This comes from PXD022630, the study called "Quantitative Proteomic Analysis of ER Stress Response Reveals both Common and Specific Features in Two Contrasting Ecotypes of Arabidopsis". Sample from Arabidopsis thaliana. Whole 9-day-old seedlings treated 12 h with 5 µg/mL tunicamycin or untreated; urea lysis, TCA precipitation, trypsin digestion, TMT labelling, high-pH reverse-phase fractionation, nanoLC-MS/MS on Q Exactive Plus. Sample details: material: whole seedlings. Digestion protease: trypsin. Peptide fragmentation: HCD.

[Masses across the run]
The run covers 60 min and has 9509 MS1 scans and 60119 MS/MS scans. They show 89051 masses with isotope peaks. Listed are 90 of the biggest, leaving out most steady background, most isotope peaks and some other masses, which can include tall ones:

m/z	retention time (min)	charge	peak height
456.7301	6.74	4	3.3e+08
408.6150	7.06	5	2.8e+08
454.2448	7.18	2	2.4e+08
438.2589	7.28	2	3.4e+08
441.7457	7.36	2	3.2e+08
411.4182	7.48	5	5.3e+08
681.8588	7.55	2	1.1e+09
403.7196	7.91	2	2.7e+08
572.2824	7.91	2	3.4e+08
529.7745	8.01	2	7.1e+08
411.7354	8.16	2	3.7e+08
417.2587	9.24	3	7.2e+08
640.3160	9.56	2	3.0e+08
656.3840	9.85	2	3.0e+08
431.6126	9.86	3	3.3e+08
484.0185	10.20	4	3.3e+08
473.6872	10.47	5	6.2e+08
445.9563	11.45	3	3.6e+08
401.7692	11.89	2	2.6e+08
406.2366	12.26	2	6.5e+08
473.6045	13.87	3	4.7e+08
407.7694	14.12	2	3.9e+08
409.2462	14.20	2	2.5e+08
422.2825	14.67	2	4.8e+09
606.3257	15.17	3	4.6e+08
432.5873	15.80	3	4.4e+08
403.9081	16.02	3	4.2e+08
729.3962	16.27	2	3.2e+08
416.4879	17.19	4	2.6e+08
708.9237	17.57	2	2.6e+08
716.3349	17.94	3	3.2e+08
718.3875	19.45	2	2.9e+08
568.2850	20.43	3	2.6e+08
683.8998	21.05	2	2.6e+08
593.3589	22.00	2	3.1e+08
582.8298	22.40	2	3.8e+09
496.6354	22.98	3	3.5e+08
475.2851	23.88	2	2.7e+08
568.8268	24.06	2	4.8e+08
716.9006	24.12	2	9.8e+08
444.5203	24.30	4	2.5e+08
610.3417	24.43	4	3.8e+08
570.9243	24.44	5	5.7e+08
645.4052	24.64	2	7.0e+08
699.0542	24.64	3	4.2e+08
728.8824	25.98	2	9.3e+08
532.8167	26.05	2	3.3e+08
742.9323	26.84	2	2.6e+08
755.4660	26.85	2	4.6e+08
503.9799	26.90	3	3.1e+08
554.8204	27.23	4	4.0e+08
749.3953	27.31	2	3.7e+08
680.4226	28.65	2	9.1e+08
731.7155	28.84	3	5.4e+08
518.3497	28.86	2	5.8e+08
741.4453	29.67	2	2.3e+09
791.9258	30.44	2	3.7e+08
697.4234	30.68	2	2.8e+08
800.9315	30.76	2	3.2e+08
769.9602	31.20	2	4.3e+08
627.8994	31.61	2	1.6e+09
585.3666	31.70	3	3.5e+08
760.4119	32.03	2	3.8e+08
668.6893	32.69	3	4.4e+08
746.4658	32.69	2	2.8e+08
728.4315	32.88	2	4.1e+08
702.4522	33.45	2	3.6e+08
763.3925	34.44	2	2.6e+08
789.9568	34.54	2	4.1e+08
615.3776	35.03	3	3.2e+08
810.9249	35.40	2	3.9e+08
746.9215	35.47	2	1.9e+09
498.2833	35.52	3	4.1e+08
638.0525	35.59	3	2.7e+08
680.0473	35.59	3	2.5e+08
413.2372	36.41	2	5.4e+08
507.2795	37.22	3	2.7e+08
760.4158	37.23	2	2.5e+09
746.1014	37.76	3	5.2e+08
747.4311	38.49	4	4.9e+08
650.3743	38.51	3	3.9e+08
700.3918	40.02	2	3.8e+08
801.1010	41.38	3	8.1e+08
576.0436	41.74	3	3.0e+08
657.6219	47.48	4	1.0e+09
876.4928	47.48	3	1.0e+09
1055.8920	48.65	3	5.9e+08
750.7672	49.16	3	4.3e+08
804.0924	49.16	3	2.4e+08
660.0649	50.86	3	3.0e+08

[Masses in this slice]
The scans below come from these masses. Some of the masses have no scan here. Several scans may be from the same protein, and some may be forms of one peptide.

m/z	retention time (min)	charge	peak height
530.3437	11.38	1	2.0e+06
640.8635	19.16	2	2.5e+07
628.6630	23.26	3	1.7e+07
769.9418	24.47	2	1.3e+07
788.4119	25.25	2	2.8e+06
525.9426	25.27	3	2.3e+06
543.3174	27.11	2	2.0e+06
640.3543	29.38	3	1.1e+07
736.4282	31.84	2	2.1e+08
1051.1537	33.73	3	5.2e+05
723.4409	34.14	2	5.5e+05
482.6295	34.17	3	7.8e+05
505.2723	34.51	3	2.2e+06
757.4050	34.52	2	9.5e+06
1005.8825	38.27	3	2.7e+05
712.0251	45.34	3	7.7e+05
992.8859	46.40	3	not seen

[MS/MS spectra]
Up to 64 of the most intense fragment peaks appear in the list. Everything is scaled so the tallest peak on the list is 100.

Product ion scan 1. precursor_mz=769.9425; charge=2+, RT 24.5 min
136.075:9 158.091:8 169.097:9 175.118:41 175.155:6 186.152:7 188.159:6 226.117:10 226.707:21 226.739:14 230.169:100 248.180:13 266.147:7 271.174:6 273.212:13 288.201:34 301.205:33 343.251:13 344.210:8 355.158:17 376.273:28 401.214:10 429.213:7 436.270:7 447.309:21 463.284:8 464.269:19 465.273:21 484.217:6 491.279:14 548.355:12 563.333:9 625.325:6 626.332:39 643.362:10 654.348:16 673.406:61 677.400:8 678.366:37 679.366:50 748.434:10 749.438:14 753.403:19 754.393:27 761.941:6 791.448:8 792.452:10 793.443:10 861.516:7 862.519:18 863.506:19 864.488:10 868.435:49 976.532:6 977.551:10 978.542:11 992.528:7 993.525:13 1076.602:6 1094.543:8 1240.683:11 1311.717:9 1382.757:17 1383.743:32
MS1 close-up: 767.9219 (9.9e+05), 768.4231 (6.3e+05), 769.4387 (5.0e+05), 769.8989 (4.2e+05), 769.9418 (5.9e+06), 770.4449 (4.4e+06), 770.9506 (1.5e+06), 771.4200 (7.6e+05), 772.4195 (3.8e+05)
Shortlist: {"(+229.16)-AYVDIAETAK(+229.16)": "99%"}
Annotation: 376.273 y1 | 447.309 y2 | 548.355 y3 | 677.400 y4 | 748.434 y5 | 861.516 y6 | 976.532 y7 | 301.205 b1 | 464.269 b2 | 563.333 b3 | 678.366 b4 | 791.448 b5 | 273.212 a1 | 436.270 a2 | 136.075 imm Y | 230.169 intact tag
Likely also present: (+229.16)-GGFYVDPEAK(+229.16), charge 2, m/z 770.92; its peaks: 344.210 b2 | 491.279 b3 | 654.348 b4 | 673.406 y4 | 753.403 b5 | 868.435 b6 | 1094.543 b8

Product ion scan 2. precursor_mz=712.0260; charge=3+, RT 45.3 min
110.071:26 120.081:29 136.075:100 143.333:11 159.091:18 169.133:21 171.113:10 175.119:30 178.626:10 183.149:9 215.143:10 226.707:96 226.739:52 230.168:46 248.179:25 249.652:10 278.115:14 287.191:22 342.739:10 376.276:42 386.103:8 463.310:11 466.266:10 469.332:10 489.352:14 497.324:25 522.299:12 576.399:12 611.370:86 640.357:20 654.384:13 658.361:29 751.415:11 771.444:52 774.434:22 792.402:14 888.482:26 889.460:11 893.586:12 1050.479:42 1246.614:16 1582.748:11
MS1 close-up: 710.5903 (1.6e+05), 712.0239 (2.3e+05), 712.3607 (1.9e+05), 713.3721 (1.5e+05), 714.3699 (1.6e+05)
Shortlist: {"(+229.16)-GPLNYNPVEEWFFHR": "99%"}
Annotation: 175.119 y1 | 792.402 y5 | 1050.479 y7 | 1246.614 y9 | 287.191 b1 | 497.324 b3 | 611.370 b4 | 774.434 b5 | 888.482 b6 | 469.332 a3 | 278.115 int NY | 110.071 imm H | 120.081 imm F | 136.075 imm Y | 159.091 imm W | 230.168 intact tag

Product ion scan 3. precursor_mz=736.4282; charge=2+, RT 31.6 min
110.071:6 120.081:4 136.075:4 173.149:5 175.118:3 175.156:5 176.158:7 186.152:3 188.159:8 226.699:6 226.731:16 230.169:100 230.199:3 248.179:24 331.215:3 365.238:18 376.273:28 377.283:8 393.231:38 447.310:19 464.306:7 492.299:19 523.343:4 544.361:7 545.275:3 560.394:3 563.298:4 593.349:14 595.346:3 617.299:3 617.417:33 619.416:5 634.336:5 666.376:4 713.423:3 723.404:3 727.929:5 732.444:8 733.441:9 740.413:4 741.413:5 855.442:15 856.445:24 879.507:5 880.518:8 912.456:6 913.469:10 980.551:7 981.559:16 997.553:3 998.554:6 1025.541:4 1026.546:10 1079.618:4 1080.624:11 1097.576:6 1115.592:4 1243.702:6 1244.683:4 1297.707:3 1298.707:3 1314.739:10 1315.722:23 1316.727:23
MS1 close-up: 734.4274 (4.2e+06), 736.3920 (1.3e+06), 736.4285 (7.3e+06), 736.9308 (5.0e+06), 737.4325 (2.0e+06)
Shortlist: {"(+229.16)-YVTFDGLAK(+229.16)": "99%"}
Annotation: 376.273 y1 | 447.310 y2 | 560.394 y3 | 617.417 y4 | 732.444 y5 | 879.507 y6 | 980.551 y7 | 1079.618 y8 | 393.231 b1 | 492.299 b2 | 593.349 b3 | 740.413 b4 | 855.442 b5 | 912.456 b6 | 1025.541 b7 | 365.238 a1 | 464.306 a2 | 997.553 a7 | 120.081 imm F | 136.075 imm Y | 230.169 intact tag | 377.283 y1 13C

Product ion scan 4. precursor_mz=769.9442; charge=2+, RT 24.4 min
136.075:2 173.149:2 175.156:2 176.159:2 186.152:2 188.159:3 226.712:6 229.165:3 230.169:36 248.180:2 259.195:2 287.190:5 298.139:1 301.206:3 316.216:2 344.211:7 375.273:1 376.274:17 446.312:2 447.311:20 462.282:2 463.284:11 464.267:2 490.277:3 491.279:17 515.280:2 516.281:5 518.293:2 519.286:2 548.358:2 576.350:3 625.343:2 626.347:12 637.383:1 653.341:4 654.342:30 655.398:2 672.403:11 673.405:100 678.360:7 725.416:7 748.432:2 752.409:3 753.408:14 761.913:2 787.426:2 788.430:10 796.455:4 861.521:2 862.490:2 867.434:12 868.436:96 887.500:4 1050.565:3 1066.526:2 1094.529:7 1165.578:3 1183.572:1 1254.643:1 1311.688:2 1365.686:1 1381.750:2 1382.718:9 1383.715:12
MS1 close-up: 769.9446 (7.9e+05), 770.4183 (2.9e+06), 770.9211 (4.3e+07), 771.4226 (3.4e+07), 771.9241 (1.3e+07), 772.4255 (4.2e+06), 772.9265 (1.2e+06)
The same precursor as scan 1 and at about the same time. The peaks in common include scan 1's b1, b2, b4, y1, y2, y3, y5 and y6.
Shortlist: {"(+229.16)-AYVDIAETAK(+229.16)": "90%"}
Annotation: 376.274 y1 | 447.311 y2 | 548.358 y3 | 748.432 y5 | 861.521 y6 | 301.206 b1 | 464.267 b2 | 678.360 b4 | 862.490 b6 | 136.075 imm Y | 230.169 intact tag
Likely also present: (+229.16)-GGFYVDPEAK(+229.16), charge 2, m/z 770.92; its peaks: 344.211 b2 | 491.279 b3 | 576.350 y3 | 654.342 b4 | 673.405 y4 | 753.408 b5 | 788.430 y5 | 868.436 b6 | 887.500 y6 | 1050.565 y7 | 1094.529 b8 | 1165.578 b9 | 1254.643 y9

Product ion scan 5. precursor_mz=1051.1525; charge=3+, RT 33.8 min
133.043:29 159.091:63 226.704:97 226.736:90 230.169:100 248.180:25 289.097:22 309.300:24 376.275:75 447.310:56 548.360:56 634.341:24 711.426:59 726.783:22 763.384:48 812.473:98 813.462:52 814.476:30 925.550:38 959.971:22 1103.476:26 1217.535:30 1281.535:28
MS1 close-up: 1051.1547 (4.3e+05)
Shortlist: {"(+229.16)-GSM(+15.99)IEC(+57.02)EDNWNC(+57.02)QLEDITYTAK(+229.16)": "70%", "(+229.16)-GSM(+15.99)IEC(+57.02)EDNWNC(+57.02)QLENITYTAK(+229.16) as its M+1 isotope": "20%"}
The evidence is split between these peptides.
Annotation for the leading candidate: 376.275 y1 | 447.310 y2 | 548.360 y3 | 711.426 y4 | 812.473 y5 | 925.550 y6 | 634.341 b4 | 763.384 b5 | 1281.535 b9 | 1103.476 b8-CH4SO | 1217.535 b9-CH4SO | 289.097 int C(+57.02)Q | 133.043 imm C(cam) | 159.091 imm W | 230.169 intact tag

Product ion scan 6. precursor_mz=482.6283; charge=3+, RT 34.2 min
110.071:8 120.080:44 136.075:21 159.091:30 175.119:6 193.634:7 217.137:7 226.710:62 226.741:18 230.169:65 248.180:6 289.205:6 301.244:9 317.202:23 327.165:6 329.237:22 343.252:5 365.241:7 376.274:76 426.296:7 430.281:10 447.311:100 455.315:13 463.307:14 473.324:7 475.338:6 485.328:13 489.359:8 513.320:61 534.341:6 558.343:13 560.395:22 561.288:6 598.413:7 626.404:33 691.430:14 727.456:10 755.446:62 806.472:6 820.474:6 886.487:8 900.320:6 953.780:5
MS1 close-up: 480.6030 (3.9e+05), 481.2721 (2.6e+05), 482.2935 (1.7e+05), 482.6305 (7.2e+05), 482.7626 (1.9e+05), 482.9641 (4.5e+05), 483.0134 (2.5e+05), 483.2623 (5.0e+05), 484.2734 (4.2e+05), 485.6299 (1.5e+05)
Shortlist: {"(+229.16)-SPVIEMIAK(+229.16)": "99%"}
Annotation: 376.274 y1 | 447.311 y2 | 560.395 y3 | 691.430 y4 | 820.474 y5 | 317.202 b1 | 513.320 b3 | 626.404 b4 | 755.446 b5 | 886.487 b6 | 430.281 y2-NH3 | 289.205 a1 | 485.328 a3 | 598.413 a4 | 727.456 a5 | 230.169 intact tag

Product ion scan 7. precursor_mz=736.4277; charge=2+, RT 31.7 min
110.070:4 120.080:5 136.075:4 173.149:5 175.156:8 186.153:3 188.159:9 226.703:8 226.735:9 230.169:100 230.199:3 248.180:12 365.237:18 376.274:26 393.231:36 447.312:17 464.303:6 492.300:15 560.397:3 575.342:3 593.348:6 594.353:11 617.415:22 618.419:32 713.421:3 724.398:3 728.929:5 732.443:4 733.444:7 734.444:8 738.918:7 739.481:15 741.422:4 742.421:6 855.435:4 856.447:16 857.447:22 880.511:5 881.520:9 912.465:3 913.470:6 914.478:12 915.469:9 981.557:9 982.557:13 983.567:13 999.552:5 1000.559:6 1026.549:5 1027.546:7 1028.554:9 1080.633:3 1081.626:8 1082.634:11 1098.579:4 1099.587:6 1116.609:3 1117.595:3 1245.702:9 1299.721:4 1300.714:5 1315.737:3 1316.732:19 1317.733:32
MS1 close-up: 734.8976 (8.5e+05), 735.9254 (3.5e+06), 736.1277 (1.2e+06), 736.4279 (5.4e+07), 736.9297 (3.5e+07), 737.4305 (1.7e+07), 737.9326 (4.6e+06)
The same precursor as scan 3 and at about the same time. The peaks in common include that scan's b3, b5, b6, y1, y2, y3, y4 and y5.
Shortlist: {"(+229.16)-YVTFDGLAK(+229.16)": "99%"}
Annotation: 376.274 y1 | 447.312 y2 | 560.397 y3 | 617.415 y4 | 732.443 y5 | 393.231 b1 | 492.300 b2 | 593.348 b3 | 855.435 b5 | 912.465 b6 | 575.342 b3-H2O | 365.237 a1 | 464.303 a2 | 120.080 imm F | 136.075 imm Y | 230.169 intact tag

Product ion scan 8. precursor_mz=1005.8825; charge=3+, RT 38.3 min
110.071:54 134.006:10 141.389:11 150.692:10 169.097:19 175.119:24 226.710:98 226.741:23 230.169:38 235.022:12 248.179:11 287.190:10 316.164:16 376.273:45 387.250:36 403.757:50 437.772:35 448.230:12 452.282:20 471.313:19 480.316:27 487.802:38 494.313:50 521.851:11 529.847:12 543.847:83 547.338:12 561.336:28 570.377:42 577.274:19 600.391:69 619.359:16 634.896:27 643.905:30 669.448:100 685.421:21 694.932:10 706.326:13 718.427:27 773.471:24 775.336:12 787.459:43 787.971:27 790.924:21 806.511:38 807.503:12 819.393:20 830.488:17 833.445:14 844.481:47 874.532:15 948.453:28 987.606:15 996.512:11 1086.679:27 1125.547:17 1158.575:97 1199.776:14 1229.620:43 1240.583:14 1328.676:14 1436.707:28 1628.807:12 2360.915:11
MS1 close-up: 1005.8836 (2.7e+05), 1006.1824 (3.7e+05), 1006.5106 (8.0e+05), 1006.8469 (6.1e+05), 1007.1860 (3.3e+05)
Shortlist: {"(+229.16)-AK(+229.16)DTIVLSTGENVAPLEIEEAAMR": "99%"}
Annotation: 175.119 y1 | 448.230 y4 | 577.274 y5 | 706.326 y6 | 819.393 y7 | 948.453 y8 | 1158.575 y10 | 1229.620 y11 | 1328.676 y12 | 1628.807 y15 | 773.471 b3 | 387.250 b3^2 | 874.532 b4 | 437.772 b4^2 | 987.606 b5 | 494.313 b5^2 | 1086.679 b6 | 543.847 b6^2 | 1199.776 b7 | 600.391 b7^2 | 643.905 b8^2 | 787.459 b11^2 | 844.481 b12^2 | 634.896 b8-H2O^2 | 685.421 b9-H2O^2 | 169.097 int AP | 230.169 intact tag | 787.971 b11^2 13C
Likely also present: (+229.16)-GIAVVHPAFWGTDPVDEYDVQDK(+229.16), charge 3, m/z 1006.18; its peaks: 376.273 y1 | 471.313 b3 | 570.377 b4 | 619.359 y3 | 669.448 b5 | 718.427 y4 | 806.511 b6 | 833.445 y5 | 996.512 y6 | 1125.547 y7 | 1240.583 y8 | 1436.707 y10

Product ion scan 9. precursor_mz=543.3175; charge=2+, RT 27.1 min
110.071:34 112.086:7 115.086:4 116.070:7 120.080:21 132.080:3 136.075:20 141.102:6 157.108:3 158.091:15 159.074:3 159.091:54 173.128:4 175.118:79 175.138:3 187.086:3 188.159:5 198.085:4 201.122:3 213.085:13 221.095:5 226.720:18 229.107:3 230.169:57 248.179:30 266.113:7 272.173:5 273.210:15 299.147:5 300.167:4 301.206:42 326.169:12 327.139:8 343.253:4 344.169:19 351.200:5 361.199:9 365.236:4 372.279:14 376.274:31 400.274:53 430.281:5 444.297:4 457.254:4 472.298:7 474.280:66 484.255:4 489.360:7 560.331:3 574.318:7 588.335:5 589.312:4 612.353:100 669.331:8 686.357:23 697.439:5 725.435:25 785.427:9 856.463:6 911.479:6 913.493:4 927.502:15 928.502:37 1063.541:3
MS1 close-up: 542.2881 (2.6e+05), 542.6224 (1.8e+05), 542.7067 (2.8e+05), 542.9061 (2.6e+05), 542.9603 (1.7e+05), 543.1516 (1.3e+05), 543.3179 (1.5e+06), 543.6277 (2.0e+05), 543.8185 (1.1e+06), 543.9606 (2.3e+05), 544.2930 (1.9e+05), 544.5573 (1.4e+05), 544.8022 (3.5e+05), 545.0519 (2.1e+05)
Shortlist: {"(+229.16)-AVPDIWR": "99%"}
Annotation: 175.118 y1 | 361.199 y2 | 474.280 y3 | 589.312 y4 | 686.357 y5 | 785.427 y6 | 301.206 b1 | 400.274 b2 | 612.353 b4 | 725.435 b5 | 157.108 y1-H2O | 158.091 y1-NH3 | 344.169 y2-NH3 | 457.254 y3-NH3 | 669.331 y5-NH3 | 273.210 a1 | 372.279 a2 | 697.439 a5 | 213.085 int PD | 272.173 int IW-CO | 300.167 int IW | 326.169 int PDI | 112.086 imm R-NH3 | 159.091 imm W | 230.169 intact tag

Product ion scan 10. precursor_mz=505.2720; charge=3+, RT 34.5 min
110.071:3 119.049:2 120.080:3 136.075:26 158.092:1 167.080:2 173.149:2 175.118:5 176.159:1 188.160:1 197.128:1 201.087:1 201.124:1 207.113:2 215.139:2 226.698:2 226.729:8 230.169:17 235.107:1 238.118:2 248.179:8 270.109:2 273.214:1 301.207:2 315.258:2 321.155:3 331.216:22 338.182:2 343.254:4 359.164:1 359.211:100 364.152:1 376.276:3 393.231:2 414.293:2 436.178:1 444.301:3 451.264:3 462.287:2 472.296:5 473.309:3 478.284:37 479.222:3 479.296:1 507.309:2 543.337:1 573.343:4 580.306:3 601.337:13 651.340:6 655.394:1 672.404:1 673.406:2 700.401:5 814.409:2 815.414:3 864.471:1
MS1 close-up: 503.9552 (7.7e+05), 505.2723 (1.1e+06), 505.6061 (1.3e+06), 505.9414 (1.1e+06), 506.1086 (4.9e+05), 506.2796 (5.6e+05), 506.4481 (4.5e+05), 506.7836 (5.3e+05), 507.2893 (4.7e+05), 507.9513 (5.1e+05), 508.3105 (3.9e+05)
Shortlist: {"(+229.16)-LEEVYAEIYR": "99%"}
Annotation: 175.118 y1 | 338.182 y2 | 451.264 y3 | 580.306 y4 | 651.340 y5 | 814.409 y6 | 343.254 b1 | 472.296 b2 | 601.337 b3 | 700.401 b4 | 158.092 y1-NH3 | 321.155 y2-NH3 | 315.258 a1 | 444.301 a2 | 573.343 a3 | 672.404 a4 | 364.152 int YAE | 136.075 imm Y | 230.169 intact tag

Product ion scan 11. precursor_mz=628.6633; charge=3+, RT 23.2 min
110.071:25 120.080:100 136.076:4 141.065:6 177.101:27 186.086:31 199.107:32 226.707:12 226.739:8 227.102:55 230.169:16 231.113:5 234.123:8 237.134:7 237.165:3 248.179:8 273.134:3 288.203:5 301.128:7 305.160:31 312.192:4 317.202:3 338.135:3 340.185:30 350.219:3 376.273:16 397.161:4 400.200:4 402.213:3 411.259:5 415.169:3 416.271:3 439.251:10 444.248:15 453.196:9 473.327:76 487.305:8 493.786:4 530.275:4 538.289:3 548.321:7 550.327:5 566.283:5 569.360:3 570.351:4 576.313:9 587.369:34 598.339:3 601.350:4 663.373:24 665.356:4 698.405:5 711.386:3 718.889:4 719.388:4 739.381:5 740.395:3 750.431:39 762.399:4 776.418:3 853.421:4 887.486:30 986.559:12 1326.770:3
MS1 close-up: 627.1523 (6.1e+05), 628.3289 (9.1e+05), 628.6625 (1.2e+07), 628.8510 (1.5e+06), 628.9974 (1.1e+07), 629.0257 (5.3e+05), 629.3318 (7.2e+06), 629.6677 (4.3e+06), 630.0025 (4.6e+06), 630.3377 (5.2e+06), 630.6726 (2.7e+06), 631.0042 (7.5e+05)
Shortlist: {"AGGFPEPEIVHYNPK(+229.16)": "99%"}
Annotation: 376.273 y1 | 473.327 y2 | 237.165 y2^2 | 587.369 y3 | 750.431 y4 | 887.486 y5 | 444.248 y5^2 | 986.559 y6 | 493.786 y6^2 | 550.327 y7^2 | 663.373 y9^2 | 776.418 y11^2 | 186.086 b3 | 569.360 y3-H2O | 718.889 y10-H2O^2 | 199.107 int PE-CO | 227.102 int PE | 237.134 int VH | 273.134 int HY-CO | 301.128 int HY | 340.185 int PEI | 350.219 int IVH | 400.200 int VHY | 415.169 int HYN | 439.251 int PEIV | 453.196 int PEPE | 566.283 int PEPEI | 576.313 int PEIVH | 665.356 int PEPEIV | 739.381 int PEIVHY | 110.071 imm H | 120.080 imm F | 136.076 imm Y | 230.169 intact tag | 719.388 y10-H2O^2 13C | 740.395 int PEIVHY 13C

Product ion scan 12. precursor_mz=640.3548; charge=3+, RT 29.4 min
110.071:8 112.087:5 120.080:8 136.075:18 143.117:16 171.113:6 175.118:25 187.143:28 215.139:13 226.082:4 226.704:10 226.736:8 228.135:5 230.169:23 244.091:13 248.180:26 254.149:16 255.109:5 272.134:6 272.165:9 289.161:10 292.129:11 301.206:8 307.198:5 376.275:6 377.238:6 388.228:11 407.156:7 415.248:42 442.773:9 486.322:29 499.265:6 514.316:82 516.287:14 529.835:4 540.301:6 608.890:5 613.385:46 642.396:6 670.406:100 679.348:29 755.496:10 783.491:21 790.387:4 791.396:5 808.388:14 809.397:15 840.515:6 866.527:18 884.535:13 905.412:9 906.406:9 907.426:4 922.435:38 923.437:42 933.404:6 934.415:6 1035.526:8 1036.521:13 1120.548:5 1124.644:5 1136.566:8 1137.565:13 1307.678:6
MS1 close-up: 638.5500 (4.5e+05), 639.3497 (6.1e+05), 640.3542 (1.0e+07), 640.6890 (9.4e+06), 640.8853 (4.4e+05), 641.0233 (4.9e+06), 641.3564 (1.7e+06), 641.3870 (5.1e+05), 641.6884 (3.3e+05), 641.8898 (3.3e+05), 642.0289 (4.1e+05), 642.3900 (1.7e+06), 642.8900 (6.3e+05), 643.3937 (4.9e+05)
Shortlist: {"(+229.16)-ANVVGITINEYQVNR": "99%"}
Annotation: 175.118 y1 | 289.161 y2 | 388.228 y3 | 516.287 y4 | 679.348 y5 | 808.388 y6 | 922.435 y7 | 1035.526 y8 | 1136.566 y9 | 301.206 b1 | 415.248 b2 | 514.316 b3 | 613.385 b4 | 670.406 b5 | 783.491 b6 | 884.535 b7 | 272.134 y2-NH3 | 499.265 y4-NH3 | 790.387 y6-H2O | 905.412 y7-NH3 | 866.527 b7-H2O | 486.322 a3 | 755.496 a6 | 143.117 int GI-CO | 171.113 int GI | 187.143 int IT-CO | 215.139 int IT | 226.082 int NE-H2O | 228.135 int IN | 244.091 int NE | 292.129 int YQ | 407.156 int NEY | 112.087 imm R-NH3 | 136.075 imm Y | 230.169 intact tag | 906.406 y7-NH3 13C | 923.437 y7 13C

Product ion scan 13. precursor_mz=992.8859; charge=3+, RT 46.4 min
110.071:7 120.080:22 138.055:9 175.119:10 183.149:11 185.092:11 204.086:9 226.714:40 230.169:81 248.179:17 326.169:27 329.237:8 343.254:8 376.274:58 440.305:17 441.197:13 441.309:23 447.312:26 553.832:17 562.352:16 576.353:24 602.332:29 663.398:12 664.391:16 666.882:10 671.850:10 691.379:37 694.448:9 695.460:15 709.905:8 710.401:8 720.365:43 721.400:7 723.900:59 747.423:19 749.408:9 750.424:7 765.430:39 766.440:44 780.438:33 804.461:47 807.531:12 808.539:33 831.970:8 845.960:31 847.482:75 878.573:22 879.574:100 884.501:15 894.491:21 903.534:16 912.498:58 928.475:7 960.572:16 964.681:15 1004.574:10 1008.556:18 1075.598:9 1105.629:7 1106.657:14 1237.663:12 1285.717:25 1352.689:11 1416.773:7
Shortlist: {"(+229.16)-GTVDFK(+229.16)PENIMPIDIPSTWK(+229.16) as its M+1 isotope": "99%"}
Annotation: 376.274 y1 | 562.352 y2 | 663.398 y3 | 750.424 y4 | 847.482 y5 | 960.572 y6 | 1075.598 y7 | 1285.717 y9 | 1416.773 y10 | 765.430 y11^2 | 602.332 b4 | 749.408 b5 | 1106.657 b6 | 553.832 b6^2 | 666.882 b8^2 | 723.900 b9^2 | 780.438 b10^2 | 845.960 b11^2 | 894.491 b12^2 | 1008.556 b14^2 | 1105.629 y15-NH3^2 | 721.400 a5 | 326.169 int PID | 120.080 imm F | 230.169 intact tag | 664.391 y3 13C

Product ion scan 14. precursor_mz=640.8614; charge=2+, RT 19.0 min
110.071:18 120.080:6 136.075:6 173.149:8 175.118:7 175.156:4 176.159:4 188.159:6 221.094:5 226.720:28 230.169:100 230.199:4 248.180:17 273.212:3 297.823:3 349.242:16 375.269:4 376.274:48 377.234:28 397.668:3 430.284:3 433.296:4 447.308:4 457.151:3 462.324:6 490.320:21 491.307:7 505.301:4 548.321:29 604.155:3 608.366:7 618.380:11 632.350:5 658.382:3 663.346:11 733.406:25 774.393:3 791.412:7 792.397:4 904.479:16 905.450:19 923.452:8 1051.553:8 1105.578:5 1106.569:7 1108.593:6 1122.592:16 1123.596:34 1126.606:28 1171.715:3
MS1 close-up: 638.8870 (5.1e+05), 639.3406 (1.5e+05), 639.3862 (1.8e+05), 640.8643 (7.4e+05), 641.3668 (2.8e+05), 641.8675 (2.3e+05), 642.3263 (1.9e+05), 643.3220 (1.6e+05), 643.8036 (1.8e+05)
Shortlist: {"(+229.16)-FLQDGDK(+229.16)": "99%"}
Annotation: 376.274 y1 | 491.307 y2 | 548.321 y3 | 663.346 y4 | 791.412 y5 | 904.479 y6 | 377.234 b1 | 490.320 b2 | 618.380 b3 | 733.406 b4 | 905.450 b6 | 774.393 y5-NH3 | 349.242 a1 | 462.324 a2 | 632.350 precursor-NH3^2 | 120.080 imm F | 230.169 intact tag

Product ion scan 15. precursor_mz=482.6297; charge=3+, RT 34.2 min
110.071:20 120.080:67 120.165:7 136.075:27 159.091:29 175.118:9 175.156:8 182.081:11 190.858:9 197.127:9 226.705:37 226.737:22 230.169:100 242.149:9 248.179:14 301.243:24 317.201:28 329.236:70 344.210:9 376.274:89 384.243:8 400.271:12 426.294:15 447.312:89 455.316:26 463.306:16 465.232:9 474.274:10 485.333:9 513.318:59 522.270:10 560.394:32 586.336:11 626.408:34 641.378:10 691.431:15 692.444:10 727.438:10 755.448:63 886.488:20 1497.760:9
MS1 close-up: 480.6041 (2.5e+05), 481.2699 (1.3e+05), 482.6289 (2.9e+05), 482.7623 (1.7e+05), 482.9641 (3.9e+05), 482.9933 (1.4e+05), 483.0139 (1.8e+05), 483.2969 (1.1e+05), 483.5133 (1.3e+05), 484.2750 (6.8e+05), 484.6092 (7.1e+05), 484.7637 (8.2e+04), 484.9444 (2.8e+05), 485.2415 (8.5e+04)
The same precursor as scan 6 and at about the same time. Recurring here: that scan's b3, b4, b5, b6, y1, y2, y3 and y4.
Shortlist: {"(+229.16)-SPVIEMIAK(+229.16)": "99%"}
Annotation: 376.274 y1 | 447.312 y2 | 560.394 y3 | 691.431 y4 | 317.201 b1 | 513.318 b3 | 626.408 b4 | 755.448 b5 | 886.488 b6 | 197.127 int PV | 230.169 intact tag | 692.444 y4 13C

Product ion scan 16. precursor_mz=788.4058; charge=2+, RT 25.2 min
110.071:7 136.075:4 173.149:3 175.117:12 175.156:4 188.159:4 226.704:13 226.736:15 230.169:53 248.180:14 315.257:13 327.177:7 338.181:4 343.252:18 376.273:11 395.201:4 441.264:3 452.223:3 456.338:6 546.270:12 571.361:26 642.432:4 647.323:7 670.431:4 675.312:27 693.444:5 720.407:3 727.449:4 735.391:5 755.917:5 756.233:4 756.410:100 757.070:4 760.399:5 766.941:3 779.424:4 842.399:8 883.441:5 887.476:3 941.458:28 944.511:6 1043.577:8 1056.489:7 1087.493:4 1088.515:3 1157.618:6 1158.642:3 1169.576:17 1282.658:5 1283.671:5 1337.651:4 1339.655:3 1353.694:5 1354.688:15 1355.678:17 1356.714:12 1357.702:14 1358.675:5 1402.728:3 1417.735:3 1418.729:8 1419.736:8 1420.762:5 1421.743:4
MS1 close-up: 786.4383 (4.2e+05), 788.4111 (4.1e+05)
Shortlist: {"(+229.16)-ILDVGC(+57.02)GVGGPM(+15.99)R": "99%"}
Annotation: 175.117 y1 | 343.252 b1 | 456.338 b2 | 571.361 b3 | 670.431 b4 | 727.449 b5 | 887.476 b6 | 944.511 b7 | 1043.577 b8 | 1157.618 b10 | 842.399 y9-CH4SO | 941.458 y10-CH4SO | 1056.489 y11-CH4SO | 1169.576 y12-CH4SO | 315.257 a1 | 642.432 a4 | 756.410 precursor-CH4SO^2 | 779.424 precursor-H2O^2 | 230.169 intact tag

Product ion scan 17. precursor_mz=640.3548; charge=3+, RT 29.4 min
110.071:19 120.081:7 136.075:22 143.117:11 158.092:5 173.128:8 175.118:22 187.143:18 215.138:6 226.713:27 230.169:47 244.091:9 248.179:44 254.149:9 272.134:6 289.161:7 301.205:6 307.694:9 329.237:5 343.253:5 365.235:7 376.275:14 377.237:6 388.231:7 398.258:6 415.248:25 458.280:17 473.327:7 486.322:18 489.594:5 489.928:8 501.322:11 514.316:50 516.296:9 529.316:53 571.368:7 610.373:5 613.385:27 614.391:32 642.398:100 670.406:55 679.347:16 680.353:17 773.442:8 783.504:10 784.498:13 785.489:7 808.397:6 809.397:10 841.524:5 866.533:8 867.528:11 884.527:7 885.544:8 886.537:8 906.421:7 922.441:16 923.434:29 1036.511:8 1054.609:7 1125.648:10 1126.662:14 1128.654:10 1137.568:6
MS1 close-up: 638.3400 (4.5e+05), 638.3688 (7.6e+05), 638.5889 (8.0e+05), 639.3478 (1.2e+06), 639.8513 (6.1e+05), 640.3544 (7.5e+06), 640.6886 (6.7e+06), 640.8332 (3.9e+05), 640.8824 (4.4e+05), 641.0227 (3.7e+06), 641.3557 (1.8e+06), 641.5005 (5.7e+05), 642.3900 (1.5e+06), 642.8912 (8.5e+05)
Same precursor as scan 12 and at about the same time. Shared peaks include scan 12's b7, y1, y2, y3, y4, y5, y6 and y7.
Shortlist: {"(+229.16)-ANVVGITINEYQVNR": "99%"}
Annotation: 175.118 y1 | 289.161 y2 | 388.231 y3 | 516.296 y4 | 679.347 y5 | 808.397 y6 | 922.441 y7 | 301.205 b1 | 415.248 b2 | 514.316 b3 | 613.385 b4 | 670.406 b5 | 783.504 b6 | 884.527 b7 | 158.092 y1-NH3 | 272.134 y2-NH3 | 866.533 b7-H2O | 867.528 b7-NH3 | 486.322 a3 | 136.075 imm Y | 230.169 intact tag

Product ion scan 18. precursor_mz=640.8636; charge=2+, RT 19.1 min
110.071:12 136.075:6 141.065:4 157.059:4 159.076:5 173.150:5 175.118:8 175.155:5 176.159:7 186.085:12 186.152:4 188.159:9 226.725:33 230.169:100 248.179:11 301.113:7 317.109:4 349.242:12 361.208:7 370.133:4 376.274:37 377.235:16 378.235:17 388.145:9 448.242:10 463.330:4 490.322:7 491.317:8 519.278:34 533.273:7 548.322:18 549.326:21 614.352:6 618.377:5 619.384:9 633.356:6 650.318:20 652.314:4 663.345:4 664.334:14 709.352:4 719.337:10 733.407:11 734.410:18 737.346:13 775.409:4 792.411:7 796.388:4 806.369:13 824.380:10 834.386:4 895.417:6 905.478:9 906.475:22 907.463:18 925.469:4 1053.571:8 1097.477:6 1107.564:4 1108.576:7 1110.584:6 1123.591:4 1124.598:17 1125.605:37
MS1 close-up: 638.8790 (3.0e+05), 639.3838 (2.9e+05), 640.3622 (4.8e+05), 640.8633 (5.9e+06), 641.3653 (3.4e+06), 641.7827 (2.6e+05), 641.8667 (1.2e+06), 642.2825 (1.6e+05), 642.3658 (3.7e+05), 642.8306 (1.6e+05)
The same precursor as scan 14 and at about the same time. The peaks in common include that scan's b1, b2, b3, b4, y1, y3 and y4.
Shortlist: {"(+229.16)-FLQDGDK(+229.16)": "99%"}
Annotation: 376.274 y1 | 548.322 y3 | 663.345 y4 | 377.235 b1 | 490.322 b2 | 618.377 b3 | 733.407 b4 | 349.242 a1 | 230.169 intact tag

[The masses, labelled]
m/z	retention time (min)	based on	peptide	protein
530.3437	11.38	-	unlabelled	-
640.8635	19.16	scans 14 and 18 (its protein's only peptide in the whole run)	(+229.16)-FLQDGDK(+229.16)	IF3-2 (or a close relative) (rests on one peptide)
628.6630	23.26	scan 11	AGGFPEPEIVHYNPK(+229.16)	CSP41B
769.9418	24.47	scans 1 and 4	(+229.16)-AYVDIAETAK(+229.16)	SMT2
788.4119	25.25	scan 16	(+229.16)-ILDVGC(+57.02)GVGGPM(+15.99)R	SMT2
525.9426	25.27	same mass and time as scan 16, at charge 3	(+229.16)-ILDVGC(+57.02)GVGGPM(+15.99)R	SMT2
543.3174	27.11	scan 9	(+229.16)-AVPDIWR	AAE15 (A0A178V0U4)
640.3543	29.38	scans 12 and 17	(+229.16)-ANVVGITINEYQVNR	SMT2
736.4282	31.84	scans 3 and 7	(+229.16)-YVTFDGLAK(+229.16)	CSP41B
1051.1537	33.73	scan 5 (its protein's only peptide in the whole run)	(+229.16)-GSM(+15.99)IEC(+57.02)EDNWNC(+57.02)QLEDITYTAK(+229.16) (uncertain)	SMD3B, if the peptide is right (rests on one peptide)
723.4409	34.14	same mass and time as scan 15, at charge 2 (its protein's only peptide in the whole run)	(+229.16)-SPVIEMIAK(+229.16)	AKR4C11 (rests on one peptide)
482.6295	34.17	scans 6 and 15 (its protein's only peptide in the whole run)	(+229.16)-SPVIEMIAK(+229.16)	AKR4C11 (rests on one peptide)
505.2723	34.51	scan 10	(+229.16)-LEEVYAEIYR	SMT2
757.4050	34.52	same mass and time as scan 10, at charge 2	(+229.16)-LEEVYAEIYR	SMT2
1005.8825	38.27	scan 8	(+229.16)-AK(+229.16)DTIVLSTGENVAPLEIEEAAMR	AAE15 (A0A178V0U4)
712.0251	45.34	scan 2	(+229.16)-GPLNYNPVEEWFFHR	CSP41B
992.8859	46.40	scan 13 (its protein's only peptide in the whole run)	(+229.16)-GTVDFK(+229.16)PENIMPIDIPSTWK(+229.16) as its M+1 isotope	AKR4C11 (rests on one peptide)

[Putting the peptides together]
- Scans 1, 4, 10, 12, 16 and 17: 4 peptides of 24-methylenesterol C-methyltransferase 2 (SMT2, Q39227). These scans cover residues 127-139, 147-161, 207-216 and 260-269 of its 361 residues.
- Scans 2, 3, 7 and 11: 3 peptides of Chloroplast stem-loop binding protein of 41 kDa b, chloroplastic (CSP41B, Q9SA52). These scans cover residues 214-228, 278-286 and 291-305 of its 378 residues.
- Scans 6, 13 and 15: 2 peptides of Aldo-keto reductase family 4 member C11 (AKR4C11, Q9M338). These scans cover residues 122-141 and 224-232 of its 315 residues.
- Scans 8 and 9: 2 peptides of AAE15 (AXX17_At4g16100, A0A178V0U4). These scans cover residues 98-104 and 604-627 of its 727 residues.